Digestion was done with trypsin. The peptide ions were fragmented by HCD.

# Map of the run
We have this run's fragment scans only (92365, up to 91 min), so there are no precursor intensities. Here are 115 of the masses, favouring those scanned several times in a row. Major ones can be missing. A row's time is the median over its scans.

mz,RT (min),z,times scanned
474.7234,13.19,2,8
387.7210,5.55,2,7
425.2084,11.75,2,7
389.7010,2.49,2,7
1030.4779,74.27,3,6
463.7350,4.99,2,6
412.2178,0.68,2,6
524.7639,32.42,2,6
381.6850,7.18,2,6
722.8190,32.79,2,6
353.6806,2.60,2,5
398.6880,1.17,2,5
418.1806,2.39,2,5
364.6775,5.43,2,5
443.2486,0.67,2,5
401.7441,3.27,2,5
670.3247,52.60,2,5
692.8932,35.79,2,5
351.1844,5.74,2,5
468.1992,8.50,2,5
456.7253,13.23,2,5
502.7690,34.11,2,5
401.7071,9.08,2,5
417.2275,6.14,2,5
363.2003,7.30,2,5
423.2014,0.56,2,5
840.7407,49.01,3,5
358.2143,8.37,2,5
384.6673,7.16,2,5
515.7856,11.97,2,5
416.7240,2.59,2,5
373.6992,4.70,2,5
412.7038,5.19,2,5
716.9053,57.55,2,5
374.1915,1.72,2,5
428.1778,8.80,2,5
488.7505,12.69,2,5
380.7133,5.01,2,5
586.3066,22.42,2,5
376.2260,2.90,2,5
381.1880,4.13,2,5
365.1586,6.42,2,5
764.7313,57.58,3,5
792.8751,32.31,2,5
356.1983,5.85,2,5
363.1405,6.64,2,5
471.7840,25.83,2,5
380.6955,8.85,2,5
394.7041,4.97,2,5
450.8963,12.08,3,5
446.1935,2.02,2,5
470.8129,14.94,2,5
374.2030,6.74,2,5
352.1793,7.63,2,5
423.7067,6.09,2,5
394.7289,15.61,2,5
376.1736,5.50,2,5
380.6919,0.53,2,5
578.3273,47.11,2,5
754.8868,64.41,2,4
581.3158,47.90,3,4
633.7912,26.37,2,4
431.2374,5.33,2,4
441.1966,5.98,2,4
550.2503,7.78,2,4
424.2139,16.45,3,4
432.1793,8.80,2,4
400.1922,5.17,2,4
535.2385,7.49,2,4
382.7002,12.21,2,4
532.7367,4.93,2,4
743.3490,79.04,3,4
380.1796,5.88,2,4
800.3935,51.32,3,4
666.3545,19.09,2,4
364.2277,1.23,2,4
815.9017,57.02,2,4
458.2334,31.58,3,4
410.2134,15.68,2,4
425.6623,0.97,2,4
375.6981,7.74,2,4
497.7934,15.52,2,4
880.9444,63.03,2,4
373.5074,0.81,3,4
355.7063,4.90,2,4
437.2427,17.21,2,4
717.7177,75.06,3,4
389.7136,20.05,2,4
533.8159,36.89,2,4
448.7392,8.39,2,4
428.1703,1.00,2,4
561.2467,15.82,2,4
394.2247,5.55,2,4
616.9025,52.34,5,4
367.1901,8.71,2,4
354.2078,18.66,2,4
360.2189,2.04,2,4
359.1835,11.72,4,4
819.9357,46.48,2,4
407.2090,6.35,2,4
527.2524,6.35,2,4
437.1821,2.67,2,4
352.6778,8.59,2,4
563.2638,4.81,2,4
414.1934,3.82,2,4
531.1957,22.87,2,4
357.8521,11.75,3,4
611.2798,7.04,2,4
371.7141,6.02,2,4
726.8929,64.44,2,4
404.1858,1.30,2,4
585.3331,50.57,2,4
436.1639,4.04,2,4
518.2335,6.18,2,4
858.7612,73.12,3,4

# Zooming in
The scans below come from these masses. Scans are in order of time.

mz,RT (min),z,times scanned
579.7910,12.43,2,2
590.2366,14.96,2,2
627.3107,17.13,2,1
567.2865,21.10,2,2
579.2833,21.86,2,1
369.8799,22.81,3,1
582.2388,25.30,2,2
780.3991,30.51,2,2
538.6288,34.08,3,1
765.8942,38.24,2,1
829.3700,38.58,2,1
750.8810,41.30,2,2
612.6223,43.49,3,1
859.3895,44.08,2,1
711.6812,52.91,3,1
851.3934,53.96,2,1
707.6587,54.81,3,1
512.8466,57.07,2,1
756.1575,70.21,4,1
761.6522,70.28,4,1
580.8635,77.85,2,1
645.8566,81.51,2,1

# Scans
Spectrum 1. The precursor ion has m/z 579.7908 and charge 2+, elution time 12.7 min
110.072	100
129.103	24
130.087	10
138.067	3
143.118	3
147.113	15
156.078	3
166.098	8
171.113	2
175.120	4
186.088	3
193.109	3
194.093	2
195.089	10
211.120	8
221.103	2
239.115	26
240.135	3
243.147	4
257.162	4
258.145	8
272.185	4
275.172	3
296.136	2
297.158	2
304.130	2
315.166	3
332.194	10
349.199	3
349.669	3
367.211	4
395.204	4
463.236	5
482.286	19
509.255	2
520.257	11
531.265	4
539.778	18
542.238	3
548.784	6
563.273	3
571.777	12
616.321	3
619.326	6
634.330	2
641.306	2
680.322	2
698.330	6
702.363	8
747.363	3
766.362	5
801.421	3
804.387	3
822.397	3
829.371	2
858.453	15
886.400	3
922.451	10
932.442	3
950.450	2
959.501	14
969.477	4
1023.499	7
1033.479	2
Putative IDs:
1. HTGVMLGMGQK | 0.99
Annotated peaks:
mz,ion
110.072,H immonium
239.115,b2
129.103,y1-18
147.113,y1
520.257,y5
130.087,y1-17
332.194,y3
258.145,y2-17
211.120,a2
463.236,y4
395.204,b4
257.162,y2-18
367.211,a4
275.172,y2
143.118,internal LG-28
315.166,y3-17
747.363,y7-17
186.088,internal GQ
221.103,b2-18
296.136,b3
171.113,internal LG

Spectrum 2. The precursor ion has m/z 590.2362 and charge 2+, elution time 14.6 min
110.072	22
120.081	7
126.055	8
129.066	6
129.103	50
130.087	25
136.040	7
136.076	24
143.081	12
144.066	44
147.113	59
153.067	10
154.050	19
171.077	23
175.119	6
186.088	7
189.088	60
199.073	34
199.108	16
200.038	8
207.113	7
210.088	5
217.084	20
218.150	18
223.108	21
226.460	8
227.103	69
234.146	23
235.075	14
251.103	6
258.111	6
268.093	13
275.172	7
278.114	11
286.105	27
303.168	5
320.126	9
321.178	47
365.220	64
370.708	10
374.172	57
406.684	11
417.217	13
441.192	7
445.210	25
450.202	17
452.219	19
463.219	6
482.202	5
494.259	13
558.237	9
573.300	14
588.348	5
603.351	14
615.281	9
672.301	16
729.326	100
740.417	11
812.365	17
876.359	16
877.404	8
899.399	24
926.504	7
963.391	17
Putative IDs:
1. DTSM[Oxidation]GGYMSSK | 0.99
Annotated peaks:
mz,ion
729.326,y7
189.088,a2
147.113,y1
129.103,y1-18
321.178,y3
199.073,b2-18
286.105,b3-18
130.087,y1-17
136.076,Y immonium
899.399,y9-64
234.146,y2
217.084,b2
452.219,y4
450.202,y9-64^2
812.365,y8-64
963.391,y9
672.301,y6
876.359,y8
278.114,internal GGY
558.237,parent-64^2
615.281,y5
303.168,y3-18
482.202,y9^2

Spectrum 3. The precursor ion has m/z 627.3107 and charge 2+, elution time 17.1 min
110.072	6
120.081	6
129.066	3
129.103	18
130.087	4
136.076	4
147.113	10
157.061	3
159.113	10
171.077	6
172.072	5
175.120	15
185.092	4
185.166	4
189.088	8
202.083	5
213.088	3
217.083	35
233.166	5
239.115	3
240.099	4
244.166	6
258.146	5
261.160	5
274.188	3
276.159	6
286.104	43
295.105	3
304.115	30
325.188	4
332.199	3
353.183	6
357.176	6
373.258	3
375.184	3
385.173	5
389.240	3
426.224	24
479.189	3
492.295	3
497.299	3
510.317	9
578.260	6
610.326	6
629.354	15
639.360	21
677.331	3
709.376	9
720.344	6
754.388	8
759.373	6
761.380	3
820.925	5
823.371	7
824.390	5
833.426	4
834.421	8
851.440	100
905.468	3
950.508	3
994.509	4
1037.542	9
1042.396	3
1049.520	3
Putative IDs:
1. TDSVPDEHVVR | 0.99
Annotated peaks:
mz,ion
851.440,y7
286.104,b3-18
217.083,b2
304.115,b3
426.224,y7^2
639.360,y5
175.120,y1
510.317,y4
1037.542,y9
189.088,a2
754.388,y6
834.421,y7-17
110.072,H immonium
578.260,internal PDEHV
385.173,b4-18
833.426,y7-18
185.092,internal PD-28
950.508,y8
479.189,internal PDEH
274.188,y2
677.331,internal PDEHVV
213.088,internal PD
373.258,y3

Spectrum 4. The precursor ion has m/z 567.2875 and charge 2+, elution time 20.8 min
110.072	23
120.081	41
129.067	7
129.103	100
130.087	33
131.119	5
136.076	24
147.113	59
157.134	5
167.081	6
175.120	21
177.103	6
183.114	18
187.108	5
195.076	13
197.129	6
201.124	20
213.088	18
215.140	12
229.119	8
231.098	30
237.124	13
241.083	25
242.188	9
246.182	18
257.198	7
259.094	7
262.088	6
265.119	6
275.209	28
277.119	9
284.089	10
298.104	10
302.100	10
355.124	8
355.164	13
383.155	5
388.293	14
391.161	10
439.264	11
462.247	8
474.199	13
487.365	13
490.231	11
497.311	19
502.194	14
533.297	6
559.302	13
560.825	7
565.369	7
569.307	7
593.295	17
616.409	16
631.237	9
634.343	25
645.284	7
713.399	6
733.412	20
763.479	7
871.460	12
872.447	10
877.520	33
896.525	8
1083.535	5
Putative IDs:
1. EGDVVTASEVK | 0.99
Annotated peaks:
mz,ion
129.103,y1-18
147.113,y1
130.087,y1-17
634.343,y6
733.412,y7
246.182,y2
284.089,b3-18
302.100,b3
533.297,y5
383.155,b4-18

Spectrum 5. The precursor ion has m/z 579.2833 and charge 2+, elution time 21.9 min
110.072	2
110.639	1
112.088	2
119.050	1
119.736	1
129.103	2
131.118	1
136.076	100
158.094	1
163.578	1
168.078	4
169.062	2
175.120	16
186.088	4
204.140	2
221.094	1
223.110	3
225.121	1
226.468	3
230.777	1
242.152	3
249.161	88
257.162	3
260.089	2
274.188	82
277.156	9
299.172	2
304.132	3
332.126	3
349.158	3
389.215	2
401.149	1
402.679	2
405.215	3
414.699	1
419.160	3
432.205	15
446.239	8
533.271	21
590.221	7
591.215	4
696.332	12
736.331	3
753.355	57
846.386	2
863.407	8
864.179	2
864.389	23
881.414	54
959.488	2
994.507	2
Putative IDs:
1. YIQGYSGDVR | 0.99
Annotated peaks:
mz,ion
136.076,Y immonium
249.161,a2
274.188,y2
753.355,y7
881.414,y8
864.389,y8-17
533.271,y5
175.120,y1
432.205,y8-18^2
696.332,y6
277.156,b2
863.407,y8-18
446.239,y4
186.088,internal QG
242.152,internal IQ
736.331,y7-17
257.162,y2-17
405.215,b3
389.215,y3
260.089,internal SGD
994.507,y9
112.088,R-17 immonium
299.172,internal IQG
158.094,y1-17
221.094,internal GY

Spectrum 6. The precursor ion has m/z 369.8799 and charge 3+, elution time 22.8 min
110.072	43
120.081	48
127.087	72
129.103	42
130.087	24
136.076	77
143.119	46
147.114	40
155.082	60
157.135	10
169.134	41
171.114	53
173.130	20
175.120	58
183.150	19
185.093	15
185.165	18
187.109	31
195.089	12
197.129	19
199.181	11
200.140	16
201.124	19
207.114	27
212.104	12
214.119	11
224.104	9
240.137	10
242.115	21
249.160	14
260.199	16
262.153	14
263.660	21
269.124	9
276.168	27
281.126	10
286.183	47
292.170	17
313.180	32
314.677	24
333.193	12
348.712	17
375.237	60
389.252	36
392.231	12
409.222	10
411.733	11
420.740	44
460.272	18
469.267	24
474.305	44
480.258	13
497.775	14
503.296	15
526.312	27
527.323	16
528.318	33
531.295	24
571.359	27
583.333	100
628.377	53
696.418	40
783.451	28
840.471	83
Putative IDs:
1. IGPGSLGHITR | 0.70
2. LGPGSLGHITR | 0.30
These differ only by I and L, which have the same mass.
Annotated peaks (best match):
mz,ion
583.333,y5
840.471,y8
175.120,y1
171.114,b2
143.119,a2
420.740,y8^2
110.072,H immonium
696.418,y6
389.252,y3
313.180,y9^3
783.451,y7
526.312,y4
276.168,y2
469.267,y9^2
263.660,y4^2
242.115,internal PGS
348.712,y6^2
292.170,y5^2
497.775,y10^2
392.231,y7^2
212.104,internal GPG
411.733,y8-18^2
409.222,internal GHIT
224.104,internal PGS-18

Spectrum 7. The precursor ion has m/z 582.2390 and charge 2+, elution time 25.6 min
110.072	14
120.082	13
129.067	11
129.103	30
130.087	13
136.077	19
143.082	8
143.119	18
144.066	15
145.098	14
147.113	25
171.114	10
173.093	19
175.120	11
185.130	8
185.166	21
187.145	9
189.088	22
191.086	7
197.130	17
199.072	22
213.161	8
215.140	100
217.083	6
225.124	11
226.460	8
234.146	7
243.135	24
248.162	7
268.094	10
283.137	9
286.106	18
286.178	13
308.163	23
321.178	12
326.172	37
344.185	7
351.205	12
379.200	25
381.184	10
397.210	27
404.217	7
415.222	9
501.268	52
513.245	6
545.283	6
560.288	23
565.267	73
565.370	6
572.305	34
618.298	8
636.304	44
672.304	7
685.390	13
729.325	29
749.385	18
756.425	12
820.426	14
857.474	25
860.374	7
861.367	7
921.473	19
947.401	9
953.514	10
Against scan 2, this peptide measures about 15.99 Da lighter. Recurring here: that scan's b2, y1, y2, y3, y6 and y7. Moved by the same mass: that scan's y8 to 860.374, y9 to 947.401.
Putative IDs:
1. DTSMGGYMSSK | 0.99
Annotated peaks:
mz,ion
129.103,y1-18
729.325,y7
147.113,y1
189.088,a2
199.072,b2-18
136.077,Y immonium
286.106,b3-18
130.087,y1-17
321.178,y3
947.401,y9
234.146,y2
672.304,y6
860.374,y8
217.083,b2

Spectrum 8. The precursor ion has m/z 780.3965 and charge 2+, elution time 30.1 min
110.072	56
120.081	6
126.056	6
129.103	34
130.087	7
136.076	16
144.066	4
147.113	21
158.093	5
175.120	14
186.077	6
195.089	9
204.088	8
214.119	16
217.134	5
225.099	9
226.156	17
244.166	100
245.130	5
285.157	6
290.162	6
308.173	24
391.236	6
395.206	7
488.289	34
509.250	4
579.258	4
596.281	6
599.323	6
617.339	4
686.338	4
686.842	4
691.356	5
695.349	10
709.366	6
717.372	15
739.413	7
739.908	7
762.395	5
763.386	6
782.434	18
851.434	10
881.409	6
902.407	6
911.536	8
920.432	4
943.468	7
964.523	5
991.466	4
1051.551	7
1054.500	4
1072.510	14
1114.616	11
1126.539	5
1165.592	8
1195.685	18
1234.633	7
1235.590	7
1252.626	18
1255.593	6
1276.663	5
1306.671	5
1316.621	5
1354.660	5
Putative IDs:
1. LGHSNSLAYEPFPK | 0.99
Annotated peaks:
mz,ion
244.166,y2
110.072,H immonium
488.289,y4
129.103,y1-18
308.173,b3
147.113,y1
1252.626,y11
226.156,y2-18
136.076,Y immonium
1072.510,b10
695.349,y12^2
851.434,y7
195.089,internal GH
225.099,internal HS
1165.592,y10
943.468,b9
395.206,b4
1235.590,y11-17
1051.551,y9
130.087,y1-17
391.236,y3
120.081,F immonium
709.366,b7
596.281,b6
599.323,y5-18
290.162,b3-18
217.134,internal PF-28
691.356,b7-18
245.130,internal PF
964.523,y8
762.395,b8-18
686.842,y12-18^2 13C
1054.500,b10-18
686.338,y12-18^2
579.258,b6-17
509.250,b5

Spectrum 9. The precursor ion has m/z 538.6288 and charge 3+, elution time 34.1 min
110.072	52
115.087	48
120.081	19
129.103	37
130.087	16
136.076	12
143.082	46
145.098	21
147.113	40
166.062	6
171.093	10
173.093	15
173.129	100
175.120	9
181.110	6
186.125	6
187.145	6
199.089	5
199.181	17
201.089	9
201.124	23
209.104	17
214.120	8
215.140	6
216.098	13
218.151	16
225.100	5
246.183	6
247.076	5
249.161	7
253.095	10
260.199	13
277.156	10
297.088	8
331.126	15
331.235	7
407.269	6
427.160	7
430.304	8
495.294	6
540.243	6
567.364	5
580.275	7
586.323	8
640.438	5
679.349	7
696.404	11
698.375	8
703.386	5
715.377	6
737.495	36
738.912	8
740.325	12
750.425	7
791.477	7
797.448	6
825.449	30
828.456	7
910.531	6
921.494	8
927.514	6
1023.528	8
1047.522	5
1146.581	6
Putative IDs: not identified

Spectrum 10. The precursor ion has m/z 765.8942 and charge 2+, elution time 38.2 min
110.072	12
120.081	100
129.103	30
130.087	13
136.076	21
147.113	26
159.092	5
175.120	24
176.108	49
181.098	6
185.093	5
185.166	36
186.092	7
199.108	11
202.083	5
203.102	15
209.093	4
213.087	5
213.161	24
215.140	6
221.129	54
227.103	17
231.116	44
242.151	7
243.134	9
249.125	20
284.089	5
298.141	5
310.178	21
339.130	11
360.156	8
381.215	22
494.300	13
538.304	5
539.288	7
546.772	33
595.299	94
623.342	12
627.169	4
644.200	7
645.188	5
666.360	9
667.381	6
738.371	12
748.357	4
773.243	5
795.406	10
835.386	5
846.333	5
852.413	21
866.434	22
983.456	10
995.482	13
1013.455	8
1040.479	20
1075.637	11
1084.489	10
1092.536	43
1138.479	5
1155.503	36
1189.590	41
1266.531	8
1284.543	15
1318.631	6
Putative IDs:
1. VLEPPEAEQYTVR | 0.99
Annotated peaks:
mz,ion
595.299,y10^2
1092.536,y9
1189.590,y10
185.166,a2
546.772,y9^2
213.161,b2
175.120,y1
866.434,y7
136.076,Y immonium
995.482,y8
795.406,y6
666.360,y5
1318.631,y11
538.304,y4
298.141,internal PEA

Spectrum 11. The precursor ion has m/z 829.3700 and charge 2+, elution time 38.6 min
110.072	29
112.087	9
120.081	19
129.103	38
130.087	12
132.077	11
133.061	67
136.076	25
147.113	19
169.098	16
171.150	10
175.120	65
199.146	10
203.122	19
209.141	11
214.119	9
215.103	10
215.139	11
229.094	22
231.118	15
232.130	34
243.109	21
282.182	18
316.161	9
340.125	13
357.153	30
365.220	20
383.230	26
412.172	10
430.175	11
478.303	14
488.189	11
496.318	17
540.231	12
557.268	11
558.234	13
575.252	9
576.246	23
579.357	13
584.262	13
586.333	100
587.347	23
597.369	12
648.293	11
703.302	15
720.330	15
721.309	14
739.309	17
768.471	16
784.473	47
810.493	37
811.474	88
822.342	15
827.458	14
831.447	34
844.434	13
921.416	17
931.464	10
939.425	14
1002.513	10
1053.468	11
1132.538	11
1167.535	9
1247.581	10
Putative IDs:
1. MGGTTQYTVNNQMVN | 0.90
Annotated peaks:
mz,ion
133.061,y1
232.130,y2
357.153,internal NNQ
136.076,Y immonium
576.246,b6
739.309,b7
921.416,b9-18
822.342,b8-18
939.425,b9
558.234,b6-18
1053.468,b10
488.189,internal NNQM
430.175,b5-18
215.103,y2-17
214.119,y2-18

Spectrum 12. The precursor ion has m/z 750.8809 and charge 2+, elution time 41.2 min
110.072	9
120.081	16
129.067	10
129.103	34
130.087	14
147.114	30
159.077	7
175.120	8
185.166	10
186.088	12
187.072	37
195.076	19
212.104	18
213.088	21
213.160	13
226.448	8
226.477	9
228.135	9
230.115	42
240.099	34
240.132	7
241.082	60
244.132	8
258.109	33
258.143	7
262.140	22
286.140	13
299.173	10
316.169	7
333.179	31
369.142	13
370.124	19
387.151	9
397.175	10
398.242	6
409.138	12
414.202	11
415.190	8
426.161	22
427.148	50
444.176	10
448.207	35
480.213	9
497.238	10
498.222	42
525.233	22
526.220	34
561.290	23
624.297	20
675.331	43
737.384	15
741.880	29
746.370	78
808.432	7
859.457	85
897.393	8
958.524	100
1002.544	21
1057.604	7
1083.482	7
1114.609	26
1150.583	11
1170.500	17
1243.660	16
Putative IDs:
1. QEEGVVIANLDADK | 0.99
Annotated peaks:
mz,ion
958.524,y9
859.457,y8
746.370,y7
241.082,b2-17
427.148,b4-17
675.331,y6
230.115,a2
187.072,internal EG
448.207,y4
240.099,b2-18
526.220,b5-17
129.103,y1-18
258.109,b2
333.179,y3
147.114,y1
741.880,parent-18^2
1114.609,y11
561.290,y5
262.140,y2
525.233,b5-18
426.161,b4-18
624.297,b6-18
370.124,b3-17
1243.660,y12
737.384,b7-18
130.087,y1-17
213.160,internal VI
286.140,internal EGV
369.142,b3-18
186.088,internal AN
414.202,internal ANLD
1150.583,b11-18
299.173,internal IAN
185.166,internal VI-28
444.176,b4
387.151,b3
228.135,internal NL
244.132,y2-18
1057.604,y10
159.077,internal EG-28
808.432,b8-18
398.242,internal VIAN

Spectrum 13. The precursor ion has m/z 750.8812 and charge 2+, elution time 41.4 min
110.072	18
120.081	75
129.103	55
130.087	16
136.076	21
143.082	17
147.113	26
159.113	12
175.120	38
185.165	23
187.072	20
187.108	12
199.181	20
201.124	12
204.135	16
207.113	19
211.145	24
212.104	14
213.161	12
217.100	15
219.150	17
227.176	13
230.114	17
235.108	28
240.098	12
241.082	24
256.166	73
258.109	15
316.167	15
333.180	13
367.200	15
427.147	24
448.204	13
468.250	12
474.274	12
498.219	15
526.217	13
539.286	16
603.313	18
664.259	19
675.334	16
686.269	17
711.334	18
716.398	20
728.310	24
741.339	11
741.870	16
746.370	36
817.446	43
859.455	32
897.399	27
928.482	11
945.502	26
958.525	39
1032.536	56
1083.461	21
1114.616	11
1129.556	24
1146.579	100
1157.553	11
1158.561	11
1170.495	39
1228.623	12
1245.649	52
The same precursor as scan 12 and at about the same time. Shared peaks include scan 12's y1, y3, y4, y6, y7, y8, y9 and y11.
Putative IDs:
1. QEEGVVIANLDADK | 0.99
Annotated peaks:
mz,ion
256.166,internal GVV
129.103,y1-18
958.525,y9
746.370,y7
859.455,y8
147.113,y1
241.082,b2-17
427.147,b4-17
230.114,a2
130.087,y1-17
675.334,y6
258.109,b2
526.217,b5-17
448.204,y4
333.180,y3
240.098,b2-18
1114.616,y11

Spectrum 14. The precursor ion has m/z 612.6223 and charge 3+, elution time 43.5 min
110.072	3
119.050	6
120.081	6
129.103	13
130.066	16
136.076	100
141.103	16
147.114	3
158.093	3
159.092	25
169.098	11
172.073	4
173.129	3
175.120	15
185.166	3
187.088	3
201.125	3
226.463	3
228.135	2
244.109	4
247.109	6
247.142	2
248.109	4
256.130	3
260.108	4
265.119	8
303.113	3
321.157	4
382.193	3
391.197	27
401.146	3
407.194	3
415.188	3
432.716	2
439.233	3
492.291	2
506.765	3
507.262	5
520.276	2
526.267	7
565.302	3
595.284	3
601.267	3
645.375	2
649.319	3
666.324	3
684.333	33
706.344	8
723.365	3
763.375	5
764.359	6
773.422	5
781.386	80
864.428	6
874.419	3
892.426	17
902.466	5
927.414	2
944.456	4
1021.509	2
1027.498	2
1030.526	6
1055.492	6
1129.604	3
Putative IDs:
1. KYDLEGWYPASSTYR | 0.99
Annotated peaks:
mz,ion
136.076,Y immonium
781.386,y7
684.333,y6
391.197,y7^2
159.092,W immonium
892.426,b7
141.103,internal PA-28
175.120,y1
169.098,internal PA
706.344,b6
265.119,internal TY
526.267,y4
764.359,y7-17
864.428,a7
247.109,internal TY-18
1055.492,b8
763.375,y7-18
944.456,y8
244.109,internal GW
321.157,y2-17
158.093,y1-17
666.324,y6-18
439.233,y3
407.194,b3
382.193,y7-18^2
649.319,b5
595.284,y5-18
256.130,internal PAS
874.419,b7-18
927.414,y8-17
1027.498,a8
520.276,b4

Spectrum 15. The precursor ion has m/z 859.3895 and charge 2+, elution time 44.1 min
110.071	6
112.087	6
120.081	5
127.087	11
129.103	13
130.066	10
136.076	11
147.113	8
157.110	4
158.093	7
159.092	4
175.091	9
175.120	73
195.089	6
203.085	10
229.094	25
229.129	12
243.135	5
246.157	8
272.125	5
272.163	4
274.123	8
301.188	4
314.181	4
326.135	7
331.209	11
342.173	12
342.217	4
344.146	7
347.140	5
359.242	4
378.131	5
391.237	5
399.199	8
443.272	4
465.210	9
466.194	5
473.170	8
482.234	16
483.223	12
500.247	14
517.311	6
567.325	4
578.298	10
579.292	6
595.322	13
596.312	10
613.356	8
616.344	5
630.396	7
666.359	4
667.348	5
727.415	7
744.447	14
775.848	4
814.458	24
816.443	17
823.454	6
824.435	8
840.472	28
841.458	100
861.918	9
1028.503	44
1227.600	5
Putative IDs:
1. [Acetyl]-ATEM[Oxidation]AQPDAEGIDGVR | 0.90
Annotated peaks:
mz,ion
175.120,y1
1028.503,y10
331.209,y3
473.170,b4-18
326.135,b3-18
344.146,b3
158.093,y1-17
112.087,R-17 immonium
616.344,y6
378.131,internal TEM[Oxidation]
1227.600,y12
272.125,internal DGV
347.140,internal M[Oxidation]AQ
314.181,y3-17
157.110,y1-18

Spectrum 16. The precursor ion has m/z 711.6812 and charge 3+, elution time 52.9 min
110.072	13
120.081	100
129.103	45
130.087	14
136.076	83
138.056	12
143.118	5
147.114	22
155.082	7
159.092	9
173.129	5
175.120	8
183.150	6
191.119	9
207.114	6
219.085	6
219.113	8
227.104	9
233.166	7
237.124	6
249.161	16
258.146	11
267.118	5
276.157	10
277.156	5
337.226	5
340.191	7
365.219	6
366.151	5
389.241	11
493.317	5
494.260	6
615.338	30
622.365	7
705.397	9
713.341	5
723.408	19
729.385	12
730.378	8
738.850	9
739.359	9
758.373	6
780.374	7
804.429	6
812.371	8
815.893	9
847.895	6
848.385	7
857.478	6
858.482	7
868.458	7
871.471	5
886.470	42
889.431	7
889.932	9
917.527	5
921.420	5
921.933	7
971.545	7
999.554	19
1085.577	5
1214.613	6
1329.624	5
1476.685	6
Putative IDs:
1. IYSFNEGNYQLWDDKLK | 0.90
Annotated peaks:
mz,ion
120.081,F immonium
136.076,Y immonium
129.103,y1-18
147.114,y1
249.161,a2
130.087,y1-17
159.092,W immonium
804.429,y6
1329.624,b11
277.156,b2

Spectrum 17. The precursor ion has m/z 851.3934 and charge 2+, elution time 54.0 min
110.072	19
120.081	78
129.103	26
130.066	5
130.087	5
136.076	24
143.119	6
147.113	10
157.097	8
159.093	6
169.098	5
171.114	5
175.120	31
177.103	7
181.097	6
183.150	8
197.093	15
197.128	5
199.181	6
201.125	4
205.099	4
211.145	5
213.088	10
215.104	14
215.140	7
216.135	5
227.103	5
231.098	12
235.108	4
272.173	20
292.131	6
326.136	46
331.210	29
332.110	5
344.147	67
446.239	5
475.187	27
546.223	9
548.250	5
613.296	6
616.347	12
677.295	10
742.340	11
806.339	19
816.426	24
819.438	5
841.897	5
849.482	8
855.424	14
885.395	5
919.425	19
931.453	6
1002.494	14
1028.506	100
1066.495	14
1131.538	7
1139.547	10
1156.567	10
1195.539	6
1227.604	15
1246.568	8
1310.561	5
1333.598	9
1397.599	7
Relative to scan 15, the neutral mass is about 15.99 Da lighter. The peaks in common include scan 15's b3, y1, y3, y6, y10 and y12.
Putative IDs:
1. [Acetyl]-ATEMAQPDAEGIDGVR | 0.99
Annotated peaks:
mz,ion
1028.506,y10
344.147,b3
326.136,b3-18
175.120,y1
331.210,y3
475.187,b4
129.103,internal GV-28
816.426,y8
1227.604,y12
197.093,b2-18
215.104,b2
616.347,y6
231.098,internal TE
213.088,internal PD
1156.567,y11
1139.547,y11-17
546.223,b5
157.097,internal GV
931.453,y9
143.119,internal GI-28
171.114,internal GI
446.239,y4

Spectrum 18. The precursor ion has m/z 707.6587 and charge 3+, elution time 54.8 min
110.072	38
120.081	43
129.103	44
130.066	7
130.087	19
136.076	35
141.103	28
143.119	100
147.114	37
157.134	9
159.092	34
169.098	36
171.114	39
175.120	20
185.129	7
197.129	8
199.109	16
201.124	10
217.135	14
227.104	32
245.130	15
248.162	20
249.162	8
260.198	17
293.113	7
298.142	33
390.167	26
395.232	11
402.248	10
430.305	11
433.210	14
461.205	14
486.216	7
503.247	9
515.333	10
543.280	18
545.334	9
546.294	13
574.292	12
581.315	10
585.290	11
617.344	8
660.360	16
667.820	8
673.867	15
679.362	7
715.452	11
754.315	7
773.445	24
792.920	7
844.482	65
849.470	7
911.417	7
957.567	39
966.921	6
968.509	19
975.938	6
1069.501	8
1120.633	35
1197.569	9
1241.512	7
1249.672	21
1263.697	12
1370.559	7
Putative IDs:
1. AVESAEEAHQDMLEWFTK | 0.75
Annotated peaks:
mz,ion
143.119,a2
129.103,y1-18
120.081,F immonium
171.114,b2
110.072,H immonium
147.114,y1
159.092,W immonium
248.162,y2
130.087,y1-17
395.232,y3
581.315,y4
1197.569,y9
667.820,y10^2
1069.501,y8
911.417,y15^2
966.921,y16-18^2
975.938,y16^2

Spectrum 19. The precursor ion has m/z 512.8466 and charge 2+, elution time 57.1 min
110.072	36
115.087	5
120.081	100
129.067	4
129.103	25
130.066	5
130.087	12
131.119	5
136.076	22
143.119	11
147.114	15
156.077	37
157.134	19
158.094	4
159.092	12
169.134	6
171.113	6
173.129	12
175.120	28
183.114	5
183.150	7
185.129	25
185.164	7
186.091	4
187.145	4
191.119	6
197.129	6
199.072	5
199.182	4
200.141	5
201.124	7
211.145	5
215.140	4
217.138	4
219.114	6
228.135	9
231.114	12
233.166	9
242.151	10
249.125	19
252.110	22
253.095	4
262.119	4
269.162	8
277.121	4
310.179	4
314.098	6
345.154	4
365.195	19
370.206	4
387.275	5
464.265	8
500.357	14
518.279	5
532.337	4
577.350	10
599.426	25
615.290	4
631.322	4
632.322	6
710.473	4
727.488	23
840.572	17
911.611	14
Putative IDs:
1. IALQVLLVR | 0.99
Annotated peaks:
mz,ion
175.120,y1
185.129,b2
599.426,y5
727.488,y6
157.134,a2
840.572,y7
500.357,y4
911.611,y8
387.275,y3
158.094,y1-17

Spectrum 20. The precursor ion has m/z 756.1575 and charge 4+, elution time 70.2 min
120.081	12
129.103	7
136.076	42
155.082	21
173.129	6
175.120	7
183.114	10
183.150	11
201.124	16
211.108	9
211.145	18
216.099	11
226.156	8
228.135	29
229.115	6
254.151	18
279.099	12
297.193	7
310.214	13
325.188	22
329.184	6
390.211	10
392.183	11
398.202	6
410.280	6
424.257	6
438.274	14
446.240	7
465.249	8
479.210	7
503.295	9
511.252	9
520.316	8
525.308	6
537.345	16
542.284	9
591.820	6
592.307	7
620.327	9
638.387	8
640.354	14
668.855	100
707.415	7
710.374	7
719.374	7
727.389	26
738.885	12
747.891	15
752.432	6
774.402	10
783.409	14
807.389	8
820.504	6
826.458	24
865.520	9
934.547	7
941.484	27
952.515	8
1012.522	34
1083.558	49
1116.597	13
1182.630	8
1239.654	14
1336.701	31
Putative IDs:
1. LNPLVSQLSLYDIAGTPGVAADVSHINTR | 0.99
Annotated peaks:
mz,ion
668.855,y13^2
1083.558,y10
136.076,Y immonium
1012.522,y9
1336.701,y13
228.135,b2
941.484,y8
727.389,y6
826.458,y7
325.188,b3
155.082,internal PG
254.151,internal PGV
211.145,internal PL
537.345,b5
201.124,internal LS
747.891,y15^2
783.409,y16^2
438.274,b4
1239.654,y12
640.354,y5
310.214,internal PLV
279.099,internal YD
738.885,y15-18^2
216.099,internal SQ
183.150,internal PL-28
392.183,internal LYD
390.211,y3
183.114,internal LS-18
774.402,y16-18^2
503.295,y4
865.520,b8
511.252,internal PGVAAD
211.108,b2-17
620.327,y12^2
542.284,y10^2
638.387,internal PLVSQL
520.316,b5-17
1182.630,y11
719.374,y14^2
934.547,b9-18
175.120,y1
710.374,y14-18^2
297.193,a3
446.240,y13^3
173.129,internal LS-28
752.432,b7
329.184,internal SQL
525.308,internal PLVSQ
410.280,a4
591.820,y11^2
424.257,internal NPLV

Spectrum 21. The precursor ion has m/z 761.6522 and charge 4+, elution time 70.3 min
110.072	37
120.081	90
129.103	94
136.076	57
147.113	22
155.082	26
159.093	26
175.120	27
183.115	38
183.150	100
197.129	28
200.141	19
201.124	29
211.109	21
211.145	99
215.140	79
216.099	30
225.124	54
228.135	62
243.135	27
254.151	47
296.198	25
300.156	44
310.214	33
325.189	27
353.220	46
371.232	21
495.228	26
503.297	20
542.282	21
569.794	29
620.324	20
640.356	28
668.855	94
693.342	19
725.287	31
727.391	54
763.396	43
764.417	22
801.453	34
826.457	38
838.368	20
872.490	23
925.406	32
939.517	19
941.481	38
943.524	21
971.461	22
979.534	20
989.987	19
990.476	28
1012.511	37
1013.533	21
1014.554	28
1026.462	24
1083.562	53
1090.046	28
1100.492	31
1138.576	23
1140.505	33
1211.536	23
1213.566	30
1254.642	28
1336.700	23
Relative to scan 20, this peptide measures about 21.98 Da heavier. Shared peaks include that scan's y7, y8, y9, y10, y10^2, y12^2, y13 and y13^2.
Putative IDs:
1. LNPLVSQLSLYDIAGTPGVAADVSHINTR with a sodium ion in place of a proton (+21.982 Da) (unlocalised) | 0.90
Annotated peaks:
mz,ion
668.855,y13^2
228.135,b2
136.076,Y immonium
727.391,y6
1083.562,y10
254.151,internal PGV
941.481,y8
826.457,y7
1012.511,y9
110.072,H immonium
310.214,internal PLV
640.356,y5
1090.046,y21^2
243.135,y6^3
325.189,b3
175.120,y1
1336.700,y13
211.109,b2-17
542.282,y10^2
620.324,y12^2
503.297,y4
200.141,a2
989.987,y19^2

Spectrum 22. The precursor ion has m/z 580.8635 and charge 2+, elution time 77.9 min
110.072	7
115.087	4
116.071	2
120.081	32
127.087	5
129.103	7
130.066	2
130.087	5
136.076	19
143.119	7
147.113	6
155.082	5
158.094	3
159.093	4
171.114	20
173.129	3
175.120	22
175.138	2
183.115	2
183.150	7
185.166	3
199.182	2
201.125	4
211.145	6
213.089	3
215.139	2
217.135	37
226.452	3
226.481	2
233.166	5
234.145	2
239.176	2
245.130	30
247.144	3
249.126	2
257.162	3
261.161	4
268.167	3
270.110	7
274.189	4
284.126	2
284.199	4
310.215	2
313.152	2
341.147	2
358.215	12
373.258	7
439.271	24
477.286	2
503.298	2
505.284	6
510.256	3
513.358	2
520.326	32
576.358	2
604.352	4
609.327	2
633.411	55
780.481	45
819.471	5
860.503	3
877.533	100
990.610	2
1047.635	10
Putative IDs:
1. LGLPFLFVVR | 0.99
Annotated peaks:
mz,ion
877.533,y7
633.411,y5
780.481,y6
217.135,internal PF-28
520.326,y4
120.081,F immonium
245.130,internal PF
439.271,y7^2
175.120,y1
171.114,b2
358.215,internal LPF
1047.635,y9
373.258,y3
183.150,internal LP-28
143.119,a2
211.145,internal LP
505.284,internal PFLF
233.166,internal FL-28
604.352,internal PFLFV
274.189,y2
284.199,b3
261.161,internal FL
257.162,y2-17
268.167,internal GLP
247.144,internal FV
860.503,y7-17
158.094,y1-17
990.610,y8
503.298,y4-17

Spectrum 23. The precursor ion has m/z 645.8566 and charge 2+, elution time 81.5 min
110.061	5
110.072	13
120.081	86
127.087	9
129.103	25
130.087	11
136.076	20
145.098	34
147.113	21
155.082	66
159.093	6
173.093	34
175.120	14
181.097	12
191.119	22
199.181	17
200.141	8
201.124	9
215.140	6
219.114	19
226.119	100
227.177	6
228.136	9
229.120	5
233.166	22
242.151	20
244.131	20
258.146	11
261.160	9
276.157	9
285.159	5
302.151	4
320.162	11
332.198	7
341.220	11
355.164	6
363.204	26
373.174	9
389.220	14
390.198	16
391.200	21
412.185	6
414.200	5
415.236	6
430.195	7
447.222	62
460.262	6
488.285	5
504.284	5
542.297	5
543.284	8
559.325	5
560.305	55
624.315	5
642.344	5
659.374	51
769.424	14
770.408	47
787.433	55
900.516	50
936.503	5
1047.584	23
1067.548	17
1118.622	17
Putative IDs:
1. ATAFIQVLGNEK | 0.99
Annotated peaks:
mz,ion
226.119,b3-18
120.081,F immonium
155.082,b2-18
447.222,y4
560.305,y5
787.433,y7
659.374,y6
900.516,y8
770.408,y7-17
145.098,a2
173.093,b2
363.204,a4
129.103,y1-18
1047.584,y9
191.119,internal AF-28
233.166,internal FI-28
391.200,b4
147.113,y1
244.131,b3
242.151,internal IQ
219.114,internal AF
1118.622,y10
390.198,y3
769.424,y7-18
389.220,internal FIQ
130.087,y1-17
258.146,y2-18
320.162,internal TAF
341.220,internal IQV
276.157,y2
373.174,y3-17
228.136,internal QV
261.160,internal FI
543.284,y5-17
200.141,internal QV-28
430.195,y4-17
332.198,internal AFI
414.200,internal LGNE
642.344,y6-17
504.284,b5
542.297,y5-18
285.159,internal LGN
488.285,internal FIQV
302.151,internal TAF-18

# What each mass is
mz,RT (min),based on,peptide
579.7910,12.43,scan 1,HTGVMLGMGQK
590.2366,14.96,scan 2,DTSM[Oxidation]GGYMSSK
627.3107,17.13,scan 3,TDSVPDEHVVR
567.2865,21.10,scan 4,EGDVVTASEVK
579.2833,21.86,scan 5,YIQGYSGDVR
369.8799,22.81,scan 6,IGPGSLGHITR (I or L uncertain)
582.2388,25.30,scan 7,DTSMGGYMSSK
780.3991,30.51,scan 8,LGHSNSLAYEPFPK
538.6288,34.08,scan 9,not assigned
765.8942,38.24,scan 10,VLEPPEAEQYTVR
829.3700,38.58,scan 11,MGGTTQYTVNNQMVN
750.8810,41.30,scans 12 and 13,QEEGVVIANLDADK
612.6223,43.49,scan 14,KYDLEGWYPASSTYR
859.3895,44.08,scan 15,[Acetyl]-ATEM[Oxidation]AQPDAEGIDGVR
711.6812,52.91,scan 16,IYSFNEGNYQLWDDKLK
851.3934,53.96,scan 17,[Acetyl]-ATEMAQPDAEGIDGVR
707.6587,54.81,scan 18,AVESAEEAHQDMLEWFTK (uncertain)
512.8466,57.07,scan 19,IALQVLLVR
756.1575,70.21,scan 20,LNPLVSQLSLYDIAGTPGVAADVSHINTR
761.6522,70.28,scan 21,LNPLVSQLSLYDIAGTPGVAADVSHINTR with a sodium ion in place of a proton (+21.982 Da) (unlocalised)
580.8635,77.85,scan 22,LGLPFLFVVR
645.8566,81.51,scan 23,ATAFIQVLGNEK